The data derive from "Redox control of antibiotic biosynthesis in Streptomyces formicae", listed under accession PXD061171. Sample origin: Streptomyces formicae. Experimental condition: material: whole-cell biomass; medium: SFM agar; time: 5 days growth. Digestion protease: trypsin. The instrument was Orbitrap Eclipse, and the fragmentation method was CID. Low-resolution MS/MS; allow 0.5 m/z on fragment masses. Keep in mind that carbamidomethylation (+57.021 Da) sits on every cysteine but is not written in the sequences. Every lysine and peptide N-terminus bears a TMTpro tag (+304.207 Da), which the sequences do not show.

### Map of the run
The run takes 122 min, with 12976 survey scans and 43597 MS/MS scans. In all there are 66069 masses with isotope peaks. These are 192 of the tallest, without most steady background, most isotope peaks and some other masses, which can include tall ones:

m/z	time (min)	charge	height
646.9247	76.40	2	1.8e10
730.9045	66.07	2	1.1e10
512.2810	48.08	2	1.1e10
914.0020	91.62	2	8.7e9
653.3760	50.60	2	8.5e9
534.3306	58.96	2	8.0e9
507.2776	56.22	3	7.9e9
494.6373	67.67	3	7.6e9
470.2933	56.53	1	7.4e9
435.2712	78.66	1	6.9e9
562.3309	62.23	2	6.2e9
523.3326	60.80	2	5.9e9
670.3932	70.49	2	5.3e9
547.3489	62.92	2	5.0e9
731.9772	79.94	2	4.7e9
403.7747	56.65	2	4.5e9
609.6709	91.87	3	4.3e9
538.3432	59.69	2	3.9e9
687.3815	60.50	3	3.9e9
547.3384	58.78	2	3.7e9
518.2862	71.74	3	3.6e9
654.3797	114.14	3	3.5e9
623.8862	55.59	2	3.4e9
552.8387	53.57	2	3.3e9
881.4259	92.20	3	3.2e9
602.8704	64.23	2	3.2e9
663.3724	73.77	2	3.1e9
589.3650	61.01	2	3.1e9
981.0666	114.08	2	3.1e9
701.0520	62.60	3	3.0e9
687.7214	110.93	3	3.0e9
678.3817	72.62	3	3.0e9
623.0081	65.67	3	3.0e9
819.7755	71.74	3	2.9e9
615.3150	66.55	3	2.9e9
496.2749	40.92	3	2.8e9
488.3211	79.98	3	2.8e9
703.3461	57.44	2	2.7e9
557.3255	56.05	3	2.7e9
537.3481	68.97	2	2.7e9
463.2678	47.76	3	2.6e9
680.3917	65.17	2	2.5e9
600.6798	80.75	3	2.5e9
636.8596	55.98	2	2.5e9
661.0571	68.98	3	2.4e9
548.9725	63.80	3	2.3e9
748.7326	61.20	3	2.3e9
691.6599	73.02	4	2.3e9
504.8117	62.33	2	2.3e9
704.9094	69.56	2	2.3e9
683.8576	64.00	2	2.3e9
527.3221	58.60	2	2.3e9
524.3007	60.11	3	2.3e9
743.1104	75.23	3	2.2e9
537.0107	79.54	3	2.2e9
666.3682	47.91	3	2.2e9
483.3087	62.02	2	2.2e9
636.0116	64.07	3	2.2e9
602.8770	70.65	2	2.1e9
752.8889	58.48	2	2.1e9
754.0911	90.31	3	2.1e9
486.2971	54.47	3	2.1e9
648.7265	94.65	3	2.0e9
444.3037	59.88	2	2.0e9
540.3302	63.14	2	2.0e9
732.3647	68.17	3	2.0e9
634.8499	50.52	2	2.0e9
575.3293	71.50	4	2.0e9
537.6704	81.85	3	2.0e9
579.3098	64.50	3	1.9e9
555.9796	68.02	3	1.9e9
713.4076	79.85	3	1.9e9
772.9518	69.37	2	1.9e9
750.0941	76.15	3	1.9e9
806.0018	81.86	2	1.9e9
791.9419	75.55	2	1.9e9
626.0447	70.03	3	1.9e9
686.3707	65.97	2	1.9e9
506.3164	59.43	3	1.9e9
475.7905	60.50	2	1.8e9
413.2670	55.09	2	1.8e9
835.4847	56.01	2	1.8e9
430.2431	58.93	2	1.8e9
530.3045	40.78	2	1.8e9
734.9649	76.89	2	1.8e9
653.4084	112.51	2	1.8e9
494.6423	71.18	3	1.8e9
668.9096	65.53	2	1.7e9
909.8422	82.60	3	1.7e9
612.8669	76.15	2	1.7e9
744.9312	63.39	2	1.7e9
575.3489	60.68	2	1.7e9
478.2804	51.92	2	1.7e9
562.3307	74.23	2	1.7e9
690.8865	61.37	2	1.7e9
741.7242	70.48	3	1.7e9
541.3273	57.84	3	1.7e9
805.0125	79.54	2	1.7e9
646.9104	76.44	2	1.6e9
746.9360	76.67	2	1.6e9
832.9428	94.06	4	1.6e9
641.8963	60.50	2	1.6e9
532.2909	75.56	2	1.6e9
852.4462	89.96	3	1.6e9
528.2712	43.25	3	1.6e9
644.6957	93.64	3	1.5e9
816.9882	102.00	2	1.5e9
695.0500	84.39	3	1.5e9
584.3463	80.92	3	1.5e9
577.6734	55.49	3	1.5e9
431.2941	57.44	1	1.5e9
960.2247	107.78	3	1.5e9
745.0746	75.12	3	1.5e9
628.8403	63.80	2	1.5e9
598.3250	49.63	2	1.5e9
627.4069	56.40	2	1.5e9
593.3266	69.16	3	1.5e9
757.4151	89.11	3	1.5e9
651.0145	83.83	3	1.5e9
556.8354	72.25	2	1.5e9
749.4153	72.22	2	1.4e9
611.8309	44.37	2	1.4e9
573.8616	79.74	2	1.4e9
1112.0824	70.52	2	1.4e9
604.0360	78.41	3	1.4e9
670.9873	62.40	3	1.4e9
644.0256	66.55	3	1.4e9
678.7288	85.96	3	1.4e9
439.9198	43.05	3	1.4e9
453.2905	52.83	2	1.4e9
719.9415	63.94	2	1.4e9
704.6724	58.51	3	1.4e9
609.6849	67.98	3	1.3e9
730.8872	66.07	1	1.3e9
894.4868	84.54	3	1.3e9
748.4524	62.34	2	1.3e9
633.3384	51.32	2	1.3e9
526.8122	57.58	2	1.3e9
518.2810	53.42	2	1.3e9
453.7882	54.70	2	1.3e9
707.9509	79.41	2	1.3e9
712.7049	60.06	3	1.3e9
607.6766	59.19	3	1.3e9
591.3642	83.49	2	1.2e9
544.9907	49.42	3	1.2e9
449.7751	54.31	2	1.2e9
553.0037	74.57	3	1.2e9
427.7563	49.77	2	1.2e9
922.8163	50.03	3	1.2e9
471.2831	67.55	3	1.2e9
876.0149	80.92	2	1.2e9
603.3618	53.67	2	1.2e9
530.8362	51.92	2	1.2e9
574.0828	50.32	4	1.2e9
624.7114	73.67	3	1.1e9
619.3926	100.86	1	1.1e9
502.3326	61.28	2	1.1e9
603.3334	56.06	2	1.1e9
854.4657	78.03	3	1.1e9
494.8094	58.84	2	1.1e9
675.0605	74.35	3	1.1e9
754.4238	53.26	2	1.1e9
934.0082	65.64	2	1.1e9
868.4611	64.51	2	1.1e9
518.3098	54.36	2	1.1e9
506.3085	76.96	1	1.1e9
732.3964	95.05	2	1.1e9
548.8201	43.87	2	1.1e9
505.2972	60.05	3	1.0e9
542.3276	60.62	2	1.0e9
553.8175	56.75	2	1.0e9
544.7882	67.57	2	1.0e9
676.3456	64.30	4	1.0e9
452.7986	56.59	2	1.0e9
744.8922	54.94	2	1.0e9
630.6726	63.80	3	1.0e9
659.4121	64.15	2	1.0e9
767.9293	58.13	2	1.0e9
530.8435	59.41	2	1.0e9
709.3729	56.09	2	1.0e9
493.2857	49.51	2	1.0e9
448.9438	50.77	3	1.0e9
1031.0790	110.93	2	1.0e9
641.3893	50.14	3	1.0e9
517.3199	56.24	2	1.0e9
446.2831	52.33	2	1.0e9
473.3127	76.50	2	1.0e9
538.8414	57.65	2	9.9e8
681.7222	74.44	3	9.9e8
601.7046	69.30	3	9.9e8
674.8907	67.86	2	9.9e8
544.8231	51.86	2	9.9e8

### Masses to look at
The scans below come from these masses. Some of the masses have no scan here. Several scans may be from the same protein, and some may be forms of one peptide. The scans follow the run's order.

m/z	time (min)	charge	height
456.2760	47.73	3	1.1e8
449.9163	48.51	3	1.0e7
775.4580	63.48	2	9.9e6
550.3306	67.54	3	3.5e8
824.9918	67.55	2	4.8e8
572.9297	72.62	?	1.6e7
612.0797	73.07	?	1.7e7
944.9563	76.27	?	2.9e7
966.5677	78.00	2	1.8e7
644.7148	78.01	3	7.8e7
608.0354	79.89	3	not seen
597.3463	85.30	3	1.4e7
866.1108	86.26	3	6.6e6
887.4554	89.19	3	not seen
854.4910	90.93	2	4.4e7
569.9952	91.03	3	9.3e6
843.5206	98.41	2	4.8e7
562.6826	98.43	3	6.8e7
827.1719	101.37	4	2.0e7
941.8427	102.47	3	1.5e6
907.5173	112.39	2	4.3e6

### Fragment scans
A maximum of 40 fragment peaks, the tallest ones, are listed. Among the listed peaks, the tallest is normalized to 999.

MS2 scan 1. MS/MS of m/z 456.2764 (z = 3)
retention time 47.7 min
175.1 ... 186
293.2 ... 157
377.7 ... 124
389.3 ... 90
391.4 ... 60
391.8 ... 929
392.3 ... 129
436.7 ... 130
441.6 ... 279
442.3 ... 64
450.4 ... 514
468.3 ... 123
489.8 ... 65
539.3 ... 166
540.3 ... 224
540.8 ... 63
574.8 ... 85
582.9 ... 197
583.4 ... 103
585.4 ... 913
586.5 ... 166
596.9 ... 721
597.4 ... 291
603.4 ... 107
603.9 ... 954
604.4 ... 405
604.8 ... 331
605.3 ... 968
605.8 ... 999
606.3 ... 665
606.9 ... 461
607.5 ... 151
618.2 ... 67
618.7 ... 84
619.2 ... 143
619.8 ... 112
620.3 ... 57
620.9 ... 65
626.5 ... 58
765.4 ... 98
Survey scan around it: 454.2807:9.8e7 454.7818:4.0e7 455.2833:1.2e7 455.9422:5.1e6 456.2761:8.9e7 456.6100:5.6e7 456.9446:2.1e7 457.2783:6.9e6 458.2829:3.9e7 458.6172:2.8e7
Call: YASRPVTLR
Est. probability: 99%
Protein: protein-serine/threonine phosphatase (KY5_5165c, A0A291QFE6)
Assigned peaks: [(391.8, "b(4)++"), (585.4, "y(5)"), (596.9, "b(8)++"), (540.3, "b(7)++"), (175.1, "y(1)"), (586.5, "y(5) isotope"), (539.3, "b(2)"), (293.2, "y(5)++"), (468.3, "b(1)"), (389.3, "y(3)"), (489.8, "b(6)++"), (626.5, "b(3)")]

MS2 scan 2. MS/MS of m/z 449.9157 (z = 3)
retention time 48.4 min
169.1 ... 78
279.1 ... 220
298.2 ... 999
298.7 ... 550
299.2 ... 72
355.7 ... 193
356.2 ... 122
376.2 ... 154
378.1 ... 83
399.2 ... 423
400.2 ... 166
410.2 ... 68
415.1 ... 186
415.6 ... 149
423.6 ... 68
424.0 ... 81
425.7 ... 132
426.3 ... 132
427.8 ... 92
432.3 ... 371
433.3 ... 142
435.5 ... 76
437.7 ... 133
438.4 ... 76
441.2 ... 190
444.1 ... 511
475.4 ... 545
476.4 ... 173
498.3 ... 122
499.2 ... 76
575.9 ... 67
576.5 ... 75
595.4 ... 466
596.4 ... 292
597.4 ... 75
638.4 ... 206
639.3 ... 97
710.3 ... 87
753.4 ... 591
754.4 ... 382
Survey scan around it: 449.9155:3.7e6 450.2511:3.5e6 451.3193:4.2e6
Call: AVYDPVSHR
Est. probability: 99%
Protein: protein-serine/threonine phosphatase (KY5_5165c, A0A291QFE6)
Assigned peaks: [(298.2, "y(5)++"), (753.4, "b(4)"), (475.4, "b(2) or b(6)++"), (444.1, "parent-H2O+++"), (595.4, "y(5)"), (399.2, "y(3)"), (638.4, "b(3)"), (355.7, "y(6)++"), (376.2, "b(1)"), (437.7, "y(7)++"), (425.7, "b(5)++"), (498.3, "y(4)"), (639.3, "b(3) isotope"), (710.3, "y(6)")]

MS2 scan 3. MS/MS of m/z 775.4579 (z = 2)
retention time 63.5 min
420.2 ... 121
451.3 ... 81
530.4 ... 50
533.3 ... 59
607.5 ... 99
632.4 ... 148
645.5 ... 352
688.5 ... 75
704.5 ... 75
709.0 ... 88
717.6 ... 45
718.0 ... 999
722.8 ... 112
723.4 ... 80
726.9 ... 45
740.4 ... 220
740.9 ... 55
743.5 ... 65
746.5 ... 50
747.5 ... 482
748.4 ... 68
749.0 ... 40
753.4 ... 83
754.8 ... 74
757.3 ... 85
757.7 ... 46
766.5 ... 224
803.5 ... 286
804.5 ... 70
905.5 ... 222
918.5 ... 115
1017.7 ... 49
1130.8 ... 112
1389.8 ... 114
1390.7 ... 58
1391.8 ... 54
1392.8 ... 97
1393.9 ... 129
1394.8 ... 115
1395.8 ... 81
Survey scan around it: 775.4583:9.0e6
Call: DLVDGTPKP
Est. probability: 99%
Protein: Large ribosomal subunit protein bL12 (rplL, A0A291QEC0)
Assigned peaks: [(718.0, "b(8)++"), (747.5, "b(4)"), (645.5, "y(3)"), (803.5, "y(5)"), (766.5, "parent-H2O++"), (905.5, "b(6)"), (632.4, "b(3)"), (420.2, "b(1)"), (918.5, "y(6)"), (1130.8, "y(8)"), (804.5, "b(5)"), (748.4, "b(4) isotope"), (533.3, "b(2)"), (530.4, "y(2)-H2O"), (746.5, "y(4)"), (1017.7, "y(7)")]

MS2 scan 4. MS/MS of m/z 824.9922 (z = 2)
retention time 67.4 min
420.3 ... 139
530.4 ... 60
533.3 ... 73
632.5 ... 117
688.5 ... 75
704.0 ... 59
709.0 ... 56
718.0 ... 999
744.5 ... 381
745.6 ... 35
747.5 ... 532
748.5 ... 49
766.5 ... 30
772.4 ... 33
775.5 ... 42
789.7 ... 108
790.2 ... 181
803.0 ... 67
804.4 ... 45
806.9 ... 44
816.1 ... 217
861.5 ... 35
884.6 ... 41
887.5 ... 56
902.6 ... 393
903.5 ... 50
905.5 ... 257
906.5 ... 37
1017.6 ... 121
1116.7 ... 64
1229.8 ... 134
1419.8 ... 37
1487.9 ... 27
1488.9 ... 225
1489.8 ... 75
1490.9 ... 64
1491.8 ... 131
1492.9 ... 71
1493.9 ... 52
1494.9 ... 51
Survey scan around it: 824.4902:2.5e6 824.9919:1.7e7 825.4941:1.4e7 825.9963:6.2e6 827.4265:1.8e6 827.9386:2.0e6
Against scan 3, the neutral mass is about 99.07 Da heavier. The peaks in common include scan 3's b(1), b(2), b(3), b(4), b(5), b(6) and b(8)++. Shifted by that mass: that scan's y(3) to 744.5 (y(4) here), y(5) to 902.6 (y(6) here), y(6) to 1017.6 (y(7) here), y(7) to 1116.7 (y(8) here), y(8) to 1229.8 (y(9) here).
Call: DLVDGTPKPV
Est. probability: 99%
Protein: Large ribosomal subunit protein bL12 (rplL, A0A291QEC0)
Assigned peaks: [(718.0, "b(8)++"), (747.5, "b(4)"), (902.6, "y(6)"), (744.5, "y(4)"), (905.5, "b(6)"), (816.1, "parent-H2O++"), (420.3, "b(1)"), (1229.8, "y(9)"), (1017.6, "y(7)"), (632.5, "b(3)"), (533.3, "b(2)"), (1116.7, "y(8)"), (887.5, "b(6)-H2O"), (903.5, "y(6) isotope"), (748.5, "b(4) isotope"), (804.4, "b(5)"), (884.6, "y(6)-H2O"), (906.5, "b(6) isotope"), (745.6, "y(4) isotope"), (766.5, "b(9)++")]

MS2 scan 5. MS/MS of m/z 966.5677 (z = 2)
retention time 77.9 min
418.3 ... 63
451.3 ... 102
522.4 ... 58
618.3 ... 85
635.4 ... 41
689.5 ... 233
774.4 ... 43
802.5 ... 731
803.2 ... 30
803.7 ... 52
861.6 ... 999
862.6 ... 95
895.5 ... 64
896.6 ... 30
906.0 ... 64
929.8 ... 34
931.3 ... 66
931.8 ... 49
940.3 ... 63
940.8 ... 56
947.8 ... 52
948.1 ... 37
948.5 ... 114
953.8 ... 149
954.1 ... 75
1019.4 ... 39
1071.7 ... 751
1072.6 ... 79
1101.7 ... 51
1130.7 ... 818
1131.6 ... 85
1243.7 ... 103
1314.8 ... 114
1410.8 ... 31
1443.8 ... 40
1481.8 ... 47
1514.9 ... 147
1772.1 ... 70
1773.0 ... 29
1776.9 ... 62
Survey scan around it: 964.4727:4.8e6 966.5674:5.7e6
Call: IAEALPGDPELAK
Est. probability: 99%
Protein: Putative fatty acid synthase (KY5_2506, A0A291Q7X1)
Assigned peaks: [(861.6, "y(5)"), (1130.7, "y(8)"), (1071.7, "b(8)"), (802.5, "b(5)"), (689.5, "b(4)"), (1514.9, "y(12)"), (1314.8, "y(10)"), (1243.7, "y(9)"), (451.3, "y(1)"), (862.6, "y(5) isotope"), (618.3, "b(3)"), (1131.6, "y(8) isotope"), (1072.6, "b(8) isotope"), (418.3, "b(1)"), (522.4, "y(2)"), (1481.8, "b(12)"), (774.4, "a(5)"), (635.4, "y(3)"), (1443.8, "y(11)"), (1410.8, "b(11)")]

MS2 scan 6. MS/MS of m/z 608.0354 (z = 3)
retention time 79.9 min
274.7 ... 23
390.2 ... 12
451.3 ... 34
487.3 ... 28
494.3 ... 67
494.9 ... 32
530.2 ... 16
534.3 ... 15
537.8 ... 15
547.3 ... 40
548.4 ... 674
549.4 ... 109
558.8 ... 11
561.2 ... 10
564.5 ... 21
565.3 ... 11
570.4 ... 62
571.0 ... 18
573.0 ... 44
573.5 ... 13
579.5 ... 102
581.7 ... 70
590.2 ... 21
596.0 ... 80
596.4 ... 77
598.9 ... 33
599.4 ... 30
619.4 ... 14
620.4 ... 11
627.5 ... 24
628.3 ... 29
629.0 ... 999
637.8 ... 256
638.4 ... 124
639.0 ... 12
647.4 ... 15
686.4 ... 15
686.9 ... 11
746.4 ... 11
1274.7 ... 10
Call: DLGGLNLSTVPK
Est. probability: 90%
Protein: MurNAc-LAA domain-containing protein (KY5_2376, A0A291Q7I6)
Assigned peaks: [(629.0, "b(10)-H2O++"), (548.4, "y(2)"), (637.8, "b(10)++"), (549.4, "y(2) isotope"), (579.5, "b(9)-H2O++ or y(8)-H2O++"), (494.3, "b(7)++"), (451.3, "y(1)"), (274.7, "y(2)++"), (590.2, "b(3)"), (1274.7, "b(10)")]

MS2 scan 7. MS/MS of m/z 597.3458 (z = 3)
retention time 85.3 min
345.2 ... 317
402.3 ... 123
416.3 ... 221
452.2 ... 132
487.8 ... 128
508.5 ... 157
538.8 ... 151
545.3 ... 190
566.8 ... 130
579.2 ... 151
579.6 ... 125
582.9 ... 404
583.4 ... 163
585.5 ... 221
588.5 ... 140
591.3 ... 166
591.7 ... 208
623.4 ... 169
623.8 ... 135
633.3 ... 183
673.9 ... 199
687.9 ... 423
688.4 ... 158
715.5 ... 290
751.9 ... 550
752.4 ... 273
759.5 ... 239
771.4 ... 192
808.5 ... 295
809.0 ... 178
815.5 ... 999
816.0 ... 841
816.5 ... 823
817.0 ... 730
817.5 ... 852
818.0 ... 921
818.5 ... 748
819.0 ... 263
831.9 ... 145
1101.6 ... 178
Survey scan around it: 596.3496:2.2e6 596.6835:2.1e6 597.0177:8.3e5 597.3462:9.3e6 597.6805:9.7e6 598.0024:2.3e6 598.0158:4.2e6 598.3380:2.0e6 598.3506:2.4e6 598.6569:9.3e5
Call: LRDVWTGIEQLR
Est. probability: 99%
Protein: protein-serine/threonine phosphatase (KY5_5165c, A0A291QFE6)
Assigned peaks: [(751.9, "b(10)++"), (687.9, "b(9)++"), (345.2, "b(3)++"), (808.5, "b(11)++"), (715.5, "y(6)"), (416.3, "y(3)"), (591.7, "parent-H2O+++"), (771.4, "b(4)-NH3"), (545.3, "y(4)"), (1101.6, "y(9)"), (623.4, "b(8)++"), (538.8, "b(6)++"), (566.8, "b(7)++"), (487.8, "b(5)++")]

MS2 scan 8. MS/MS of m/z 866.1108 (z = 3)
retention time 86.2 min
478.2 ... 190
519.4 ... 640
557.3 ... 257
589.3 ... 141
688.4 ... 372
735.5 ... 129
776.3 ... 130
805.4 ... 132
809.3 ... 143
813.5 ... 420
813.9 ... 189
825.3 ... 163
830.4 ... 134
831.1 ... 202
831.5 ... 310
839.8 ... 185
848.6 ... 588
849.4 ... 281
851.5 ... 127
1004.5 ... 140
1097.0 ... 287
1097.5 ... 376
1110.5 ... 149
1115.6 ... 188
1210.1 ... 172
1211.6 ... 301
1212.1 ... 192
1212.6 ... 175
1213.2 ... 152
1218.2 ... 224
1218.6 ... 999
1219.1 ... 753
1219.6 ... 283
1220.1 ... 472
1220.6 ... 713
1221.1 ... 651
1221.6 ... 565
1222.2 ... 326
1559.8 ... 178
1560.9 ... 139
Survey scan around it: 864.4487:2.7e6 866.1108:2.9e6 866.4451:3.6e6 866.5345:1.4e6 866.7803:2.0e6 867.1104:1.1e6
Call: VNAVCPGIVETDMIAEDFRR
Est. probability: 90%
Protein: 3-oxoacyl-[acyl-carrier protein] reductase (KY5_0707, A0A291Q2K7)
Assigned peaks: [(519.4, "y(8)++"), (848.6, "b(5)"), (688.4, "b(4)"), (831.5, "b(5)-NH3"), (1211.6, "b(19)++"), (1097.0, "y(19)++"), (849.4, "b(5) isotope"), (478.2, "y(3)"), (1115.6, "b(8)"), (1559.8, "b(12)"), (589.3, "b(3)"), (1004.5, "y(17)++"), (1560.9, "b(12) isotope"), (830.4, "b(5)-H2O"), (776.3, "y(6)-NH3")]

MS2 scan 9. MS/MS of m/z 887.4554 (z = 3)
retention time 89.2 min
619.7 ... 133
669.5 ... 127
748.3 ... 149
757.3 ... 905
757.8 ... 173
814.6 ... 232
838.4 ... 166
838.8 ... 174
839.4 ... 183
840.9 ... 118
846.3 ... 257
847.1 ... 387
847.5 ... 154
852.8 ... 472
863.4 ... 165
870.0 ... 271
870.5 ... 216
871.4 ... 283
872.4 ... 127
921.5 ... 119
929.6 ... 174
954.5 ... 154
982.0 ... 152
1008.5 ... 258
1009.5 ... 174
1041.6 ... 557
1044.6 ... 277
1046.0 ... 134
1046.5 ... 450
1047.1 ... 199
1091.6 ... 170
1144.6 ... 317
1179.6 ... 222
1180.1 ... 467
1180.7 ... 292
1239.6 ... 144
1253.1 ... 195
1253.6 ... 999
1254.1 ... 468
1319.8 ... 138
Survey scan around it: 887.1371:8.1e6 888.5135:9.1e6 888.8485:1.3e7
Call: ALTSADVEFVTTLHGDEPVAFH
Est. probability: 90%
Protein: Indole-3-glycerol phosphate synthase (KY5_6257, A0A291QIK4)
Assigned peaks: [(1253.6, "b(21)++"), (1046.5, "b(17)++"), (871.4, "y(8)"), (1008.5, "y(9)"), (814.6, "y(7)"), (1179.6, "b(20)++"), (1009.5, "y(9) isotope"), (1091.6, "b(8)"), (863.4, "b(6)"), (982.0, "b(16)++"), (748.3, "b(5)"), (1319.8, "b(10)-H2O"), (872.4, "y(8) isotope")]

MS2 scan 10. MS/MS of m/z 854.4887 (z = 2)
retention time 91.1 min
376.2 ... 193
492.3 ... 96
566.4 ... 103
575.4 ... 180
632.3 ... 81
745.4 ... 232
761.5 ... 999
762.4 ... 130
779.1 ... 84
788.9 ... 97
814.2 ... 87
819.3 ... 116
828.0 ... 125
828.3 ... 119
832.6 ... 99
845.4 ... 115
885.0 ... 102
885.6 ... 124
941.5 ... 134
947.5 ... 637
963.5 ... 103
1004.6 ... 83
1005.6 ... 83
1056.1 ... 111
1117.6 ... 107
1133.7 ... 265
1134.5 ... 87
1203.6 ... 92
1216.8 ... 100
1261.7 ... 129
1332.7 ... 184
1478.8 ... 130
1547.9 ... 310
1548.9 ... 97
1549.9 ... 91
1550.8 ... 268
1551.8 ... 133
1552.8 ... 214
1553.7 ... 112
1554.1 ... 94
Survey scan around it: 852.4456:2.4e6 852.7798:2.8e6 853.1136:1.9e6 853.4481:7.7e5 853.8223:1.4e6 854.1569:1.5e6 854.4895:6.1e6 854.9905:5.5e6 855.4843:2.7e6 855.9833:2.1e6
Call: AAQGISDGIVGFLR
Est. probability: 99%
Protein: MurNAc-LAA domain-containing protein (KY5_2376, A0A291Q7I6)
Assigned peaks: [(761.5, "y(7)"), (947.5, "b(7)"), (1133.7, "y(11)"), (745.4, "b(5)"), (376.2, "b(1)"), (1332.7, "y(13)"), (575.4, "b(3)"), (762.4, "y(7) isotope"), (1261.7, "y(12)"), (845.4, "parent-H2O++"), (1117.6, "b(9)"), (963.5, "y(9)"), (1216.8, "b(10)"), (832.6, "b(6)"), (492.3, "y(4)"), (1134.5, "y(11) isotope"), (1004.6, "b(8)"), (632.3, "b(4)")]

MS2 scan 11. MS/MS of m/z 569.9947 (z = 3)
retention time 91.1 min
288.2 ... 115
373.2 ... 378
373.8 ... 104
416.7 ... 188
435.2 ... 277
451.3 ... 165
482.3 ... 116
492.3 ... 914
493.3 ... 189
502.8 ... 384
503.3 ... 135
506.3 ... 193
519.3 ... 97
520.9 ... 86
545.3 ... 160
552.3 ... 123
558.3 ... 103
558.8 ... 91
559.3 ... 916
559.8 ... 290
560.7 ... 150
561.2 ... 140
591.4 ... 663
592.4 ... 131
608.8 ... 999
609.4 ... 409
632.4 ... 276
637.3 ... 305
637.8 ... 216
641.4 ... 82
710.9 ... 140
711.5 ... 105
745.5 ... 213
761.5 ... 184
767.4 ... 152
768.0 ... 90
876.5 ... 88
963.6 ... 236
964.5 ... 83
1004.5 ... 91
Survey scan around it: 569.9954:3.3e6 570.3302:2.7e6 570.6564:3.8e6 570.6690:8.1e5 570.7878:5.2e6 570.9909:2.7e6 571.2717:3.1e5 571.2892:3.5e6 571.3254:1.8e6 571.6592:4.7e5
The same neutral mass as scan 10, at another charge and at about the same time. Shared peaks include scan 10's b(4), b(5), b(8), y(4), y(7) and y(9).
Call: AAQGISDGIVGFLR
Est. probability: 99%
Protein: MurNAc-LAA domain-containing protein (KY5_2376, A0A291Q7I6)
Assigned peaks: [(608.8, "b(10)++"), (559.3, "b(9)++"), (492.3, "y(4)"), (591.4, "y(5)"), (502.8, "b(8)++"), (637.3, "b(11)++"), (435.2, "y(3)"), (632.4, "b(4)"), (963.6, "y(9)"), (745.5, "b(5)"), (493.3, "y(4) isotope"), (761.5, "y(7)"), (767.4, "b(13)++"), (710.9, "b(12)++"), (592.4, "y(5) isotope"), (482.3, "y(9)++"), (288.2, "y(2)"), (558.3, "b(3)-NH3 or y(11)-H2O++"), (1004.5, "b(8)"), (876.5, "y(8)"), (964.5, "y(9) isotope")]

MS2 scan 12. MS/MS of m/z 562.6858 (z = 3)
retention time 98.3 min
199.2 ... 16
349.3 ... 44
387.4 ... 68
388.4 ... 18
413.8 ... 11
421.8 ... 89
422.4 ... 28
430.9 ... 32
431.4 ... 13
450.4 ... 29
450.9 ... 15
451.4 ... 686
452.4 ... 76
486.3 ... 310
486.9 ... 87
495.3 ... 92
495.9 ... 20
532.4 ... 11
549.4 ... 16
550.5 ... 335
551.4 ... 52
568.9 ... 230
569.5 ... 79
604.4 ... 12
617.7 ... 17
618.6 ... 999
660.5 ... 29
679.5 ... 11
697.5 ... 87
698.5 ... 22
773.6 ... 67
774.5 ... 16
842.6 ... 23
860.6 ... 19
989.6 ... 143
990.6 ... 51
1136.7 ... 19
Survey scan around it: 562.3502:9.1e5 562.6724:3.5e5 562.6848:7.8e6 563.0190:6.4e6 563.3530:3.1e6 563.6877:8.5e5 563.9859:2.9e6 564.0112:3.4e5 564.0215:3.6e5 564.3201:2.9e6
Call: LIELSEFVK
Est. probability: 90%
Protein: Large ribosomal subunit protein bL12 (rplL, A0A291QEC0)
Assigned peaks: [(618.6, "b(8)++"), (451.4, "y(1)"), (550.5, "y(2)"), (486.3, "b(6)-H2O++"), (568.9, "b(7)++"), (989.6, "b(6)"), (495.3, "b(6)++"), (421.8, "b(5)-H2O++"), (697.5, "y(3)"), (452.4, "y(1) isotope"), (387.4, "b(4)++"), (773.6, "b(4)"), (551.4, "y(2) isotope"), (990.6, "b(6) isotope"), (349.3, "y(3)++"), (430.9, "b(5)++"), (660.5, "b(3)"), (842.6, "b(5)-H2O"), (698.5, "y(3) isotope"), (860.6, "b(5)"), (1136.7, "b(7)"), (774.5, "b(4) isotope")]

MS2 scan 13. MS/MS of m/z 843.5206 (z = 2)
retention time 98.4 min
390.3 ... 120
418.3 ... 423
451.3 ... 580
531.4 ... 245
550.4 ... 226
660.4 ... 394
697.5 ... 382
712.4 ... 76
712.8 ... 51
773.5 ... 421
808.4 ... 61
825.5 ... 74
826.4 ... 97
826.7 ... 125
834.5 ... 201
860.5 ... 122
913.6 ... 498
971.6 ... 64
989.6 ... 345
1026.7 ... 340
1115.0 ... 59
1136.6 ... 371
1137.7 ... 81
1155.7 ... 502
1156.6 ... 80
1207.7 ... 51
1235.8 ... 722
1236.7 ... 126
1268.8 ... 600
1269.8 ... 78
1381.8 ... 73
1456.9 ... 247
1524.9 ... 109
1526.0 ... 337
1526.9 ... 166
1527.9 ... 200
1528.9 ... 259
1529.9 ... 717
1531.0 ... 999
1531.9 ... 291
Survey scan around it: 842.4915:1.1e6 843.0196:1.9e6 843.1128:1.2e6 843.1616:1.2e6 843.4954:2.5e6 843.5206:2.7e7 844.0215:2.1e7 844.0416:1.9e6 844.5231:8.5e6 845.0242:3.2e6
The same neutral mass as scan 12, in a different charge state and at about the same time. The peaks in common include that scan's b(3), b(4), b(5), b(6), b(7), y(1), y(2) and y(3).
Call: LIELSEFVK
Est. probability: 99%
Protein: Large ribosomal subunit protein bL12 (rplL, A0A291QEC0)
Assigned peaks: [(1235.8, "b(8)"), (1268.8, "y(8)"), (451.3, "y(1)"), (1155.7, "y(7)"), (913.6, "y(5)"), (418.3, "b(1)"), (773.5, "b(4)"), (660.4, "b(3)"), (697.5, "y(3)"), (1136.6, "b(7)"), (989.6, "b(6)"), (1026.7, "y(6)"), (531.4, "b(2)"), (550.4, "y(2)"), (834.5, "parent-H2O++"), (1236.7, "b(8) isotope"), (860.5, "b(5)"), (390.3, "a(1)"), (826.4, "y(4)"), (1156.6, "y(7) isotope"), (1269.8, "y(8) isotope"), (971.6, "b(6)-H2O"), (808.4, "y(4)-H2O"), (1207.7, "a(8)")]

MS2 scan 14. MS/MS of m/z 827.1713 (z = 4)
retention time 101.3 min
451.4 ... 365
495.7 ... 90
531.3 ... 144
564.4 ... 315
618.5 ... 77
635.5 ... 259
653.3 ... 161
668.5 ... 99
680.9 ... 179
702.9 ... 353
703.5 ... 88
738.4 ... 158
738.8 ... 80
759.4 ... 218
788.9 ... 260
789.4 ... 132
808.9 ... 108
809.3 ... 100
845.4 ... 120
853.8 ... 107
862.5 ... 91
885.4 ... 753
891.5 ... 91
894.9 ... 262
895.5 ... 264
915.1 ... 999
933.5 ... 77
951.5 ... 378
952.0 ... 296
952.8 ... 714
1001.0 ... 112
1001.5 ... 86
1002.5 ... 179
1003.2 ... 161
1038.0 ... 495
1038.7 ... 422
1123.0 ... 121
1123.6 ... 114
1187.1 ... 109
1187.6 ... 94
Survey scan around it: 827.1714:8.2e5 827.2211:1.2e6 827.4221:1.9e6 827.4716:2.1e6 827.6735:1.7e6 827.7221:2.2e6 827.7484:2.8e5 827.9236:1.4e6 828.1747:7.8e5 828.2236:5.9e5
Call: TLVDEAGADEVIVLTDPHYVEEFFHR
Est. probability: 90%
Protein: Indole-3-glycerol phosphate synthase (KY5_6257, A0A291QIK4)
Assigned peaks: [(951.5, "y(15)++"), (702.9, "b(11)++"), (894.9, "y(14)++"), (788.9, "y(12)++"), (680.9, "y(10)++"), (738.4, "y(11)++"), (1123.0, "y(18)++"), (845.4, "y(13)++"), (1001.0, "y(16)++"), (1187.1, "y(20)++"), (808.9, "b(13)++"), (862.5, "b(5)"), (618.5, "b(3)"), (933.5, "b(6)")]

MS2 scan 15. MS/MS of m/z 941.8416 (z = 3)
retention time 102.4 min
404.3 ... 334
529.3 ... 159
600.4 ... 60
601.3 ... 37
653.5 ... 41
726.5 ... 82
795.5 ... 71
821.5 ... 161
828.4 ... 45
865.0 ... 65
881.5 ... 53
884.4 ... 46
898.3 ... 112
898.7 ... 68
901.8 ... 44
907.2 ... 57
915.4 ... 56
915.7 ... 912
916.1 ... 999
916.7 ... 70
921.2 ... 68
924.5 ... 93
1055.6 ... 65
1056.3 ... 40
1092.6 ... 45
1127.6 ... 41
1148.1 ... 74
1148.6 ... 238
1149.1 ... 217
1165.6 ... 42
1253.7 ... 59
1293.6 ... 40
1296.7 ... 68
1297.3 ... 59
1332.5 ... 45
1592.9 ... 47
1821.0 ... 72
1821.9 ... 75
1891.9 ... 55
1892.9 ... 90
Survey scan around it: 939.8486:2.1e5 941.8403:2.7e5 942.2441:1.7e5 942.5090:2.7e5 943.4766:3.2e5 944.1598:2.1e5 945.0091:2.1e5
Call: VPPGAPIGVGGVDFEAVELDAPAGATL
Est. probability: 90%
Protein: protein-serine/threonine phosphatase (KY5_5165c, A0A291QFE6)
Assigned peaks: [(916.1, "y(19)++"), (404.3, "b(1)"), (1148.6, "b(21)++"), (529.3, "y(6)"), (726.5, "b(5)"), (795.5, "a(6)"), (600.4, "y(7)"), (907.2, "y(19)-H2O++"), (884.4, "b(16)++"), (1092.6, "b(9)"), (828.4, "y(9)"), (1127.6, "y(12)")]

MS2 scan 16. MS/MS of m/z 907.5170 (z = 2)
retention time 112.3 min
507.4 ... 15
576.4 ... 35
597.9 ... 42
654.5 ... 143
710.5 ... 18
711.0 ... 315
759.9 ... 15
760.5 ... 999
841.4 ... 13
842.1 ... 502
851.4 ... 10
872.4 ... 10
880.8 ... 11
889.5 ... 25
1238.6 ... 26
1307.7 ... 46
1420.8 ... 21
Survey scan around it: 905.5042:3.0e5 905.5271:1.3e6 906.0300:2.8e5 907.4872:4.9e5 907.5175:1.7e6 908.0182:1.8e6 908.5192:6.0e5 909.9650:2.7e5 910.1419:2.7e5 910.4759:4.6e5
Call: ATVPTFSDAILVYL
Est. probability: 60%
Protein: protein-serine/threonine phosphatase (KY5_5165c, A0A291QFE6), if the peptide is right
Assigned peaks: [(654.5, "b(10)++"), (1307.7, "b(10)"), (576.4, "b(3)"), (1238.6, "y(11)"), (507.4, "y(4)")]

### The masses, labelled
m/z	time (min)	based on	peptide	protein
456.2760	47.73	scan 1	YASRPVTLR	protein-serine/threonine phosphatase (A0A291QFE6)
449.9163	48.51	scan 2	AVYDPVSHR	protein-serine/threonine phosphatase (A0A291QFE6)
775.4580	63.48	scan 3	DLVDGTPKP	rplL
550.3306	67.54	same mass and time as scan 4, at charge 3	DLVDGTPKPV	rplL
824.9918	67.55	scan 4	DLVDGTPKPV	rplL
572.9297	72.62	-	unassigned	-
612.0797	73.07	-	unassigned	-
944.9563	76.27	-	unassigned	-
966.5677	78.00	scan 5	IAEALPGDPELAK	Putative fatty acid synthase (A0A291Q7X1)
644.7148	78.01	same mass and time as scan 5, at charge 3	IAEALPGDPELAK	Putative fatty acid synthase (A0A291Q7X1)
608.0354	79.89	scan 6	DLGGLNLSTVPK	MurNAc-LAA domain-containing protein (A0A291Q7I6)
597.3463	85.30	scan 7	LRDVWTGIEQLR	protein-serine/threonine phosphatase (A0A291QFE6)
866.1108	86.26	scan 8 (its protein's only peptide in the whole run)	VNAVCPGIVETDMIAEDFRR	3-oxoacyl-[acyl-carrier protein] reductase (A0A291Q2K7) (rests on one peptide)
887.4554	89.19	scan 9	ALTSADVEFVTTLHGDEPVAFH	Indole-3-glycerol phosphate synthase (A0A291QIK4)
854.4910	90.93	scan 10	AAQGISDGIVGFLR	MurNAc-LAA domain-containing protein (A0A291Q7I6)
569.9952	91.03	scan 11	AAQGISDGIVGFLR	MurNAc-LAA domain-containing protein (A0A291Q7I6)
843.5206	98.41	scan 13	LIELSEFVK	rplL
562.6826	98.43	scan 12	LIELSEFVK	rplL
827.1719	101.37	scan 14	TLVDEAGADEVIVLTDPHYVEEFFHR	Indole-3-glycerol phosphate synthase (A0A291QIK4)
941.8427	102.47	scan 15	VPPGAPIGVGGVDFEAVELDAPAGATL	protein-serine/threonine phosphatase (A0A291QFE6)
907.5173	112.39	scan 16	ATVPTFSDAILVYL (uncertain)	protein-serine/threonine phosphatase (A0A291QFE6), if the peptide is right

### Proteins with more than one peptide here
- Scans 1, 2, 7 and 15: 4 peptides of protein-serine/threonine phosphatase (KY5_5165c, A0A291QFE6). These scans cover residues 377-385, 410-436, 448-459 and 561-569 of its 631 residues. Scan 16 may belong here too.
- Scans 3, 4, 12 and 13: 3 peptides of Large ribosomal subunit protein bL12 (rplL, A0A291QEC0). These scans cover residues 18-26 and 93-102 of its 128 residues.
- Scans 6, 10 and 11: 2 peptides of MurNAc-LAA domain-containing protein (KY5_2376, A0A291Q7I6). These scans cover residues 292-303 and 329-342 of its 343 residues.
- Scans 9 and 14: 2 peptides of Indole-3-glycerol phosphate synthase (KY5_6257, A0A291QIK4). These scans cover residues 5-26 and 103-128 of its 154 residues.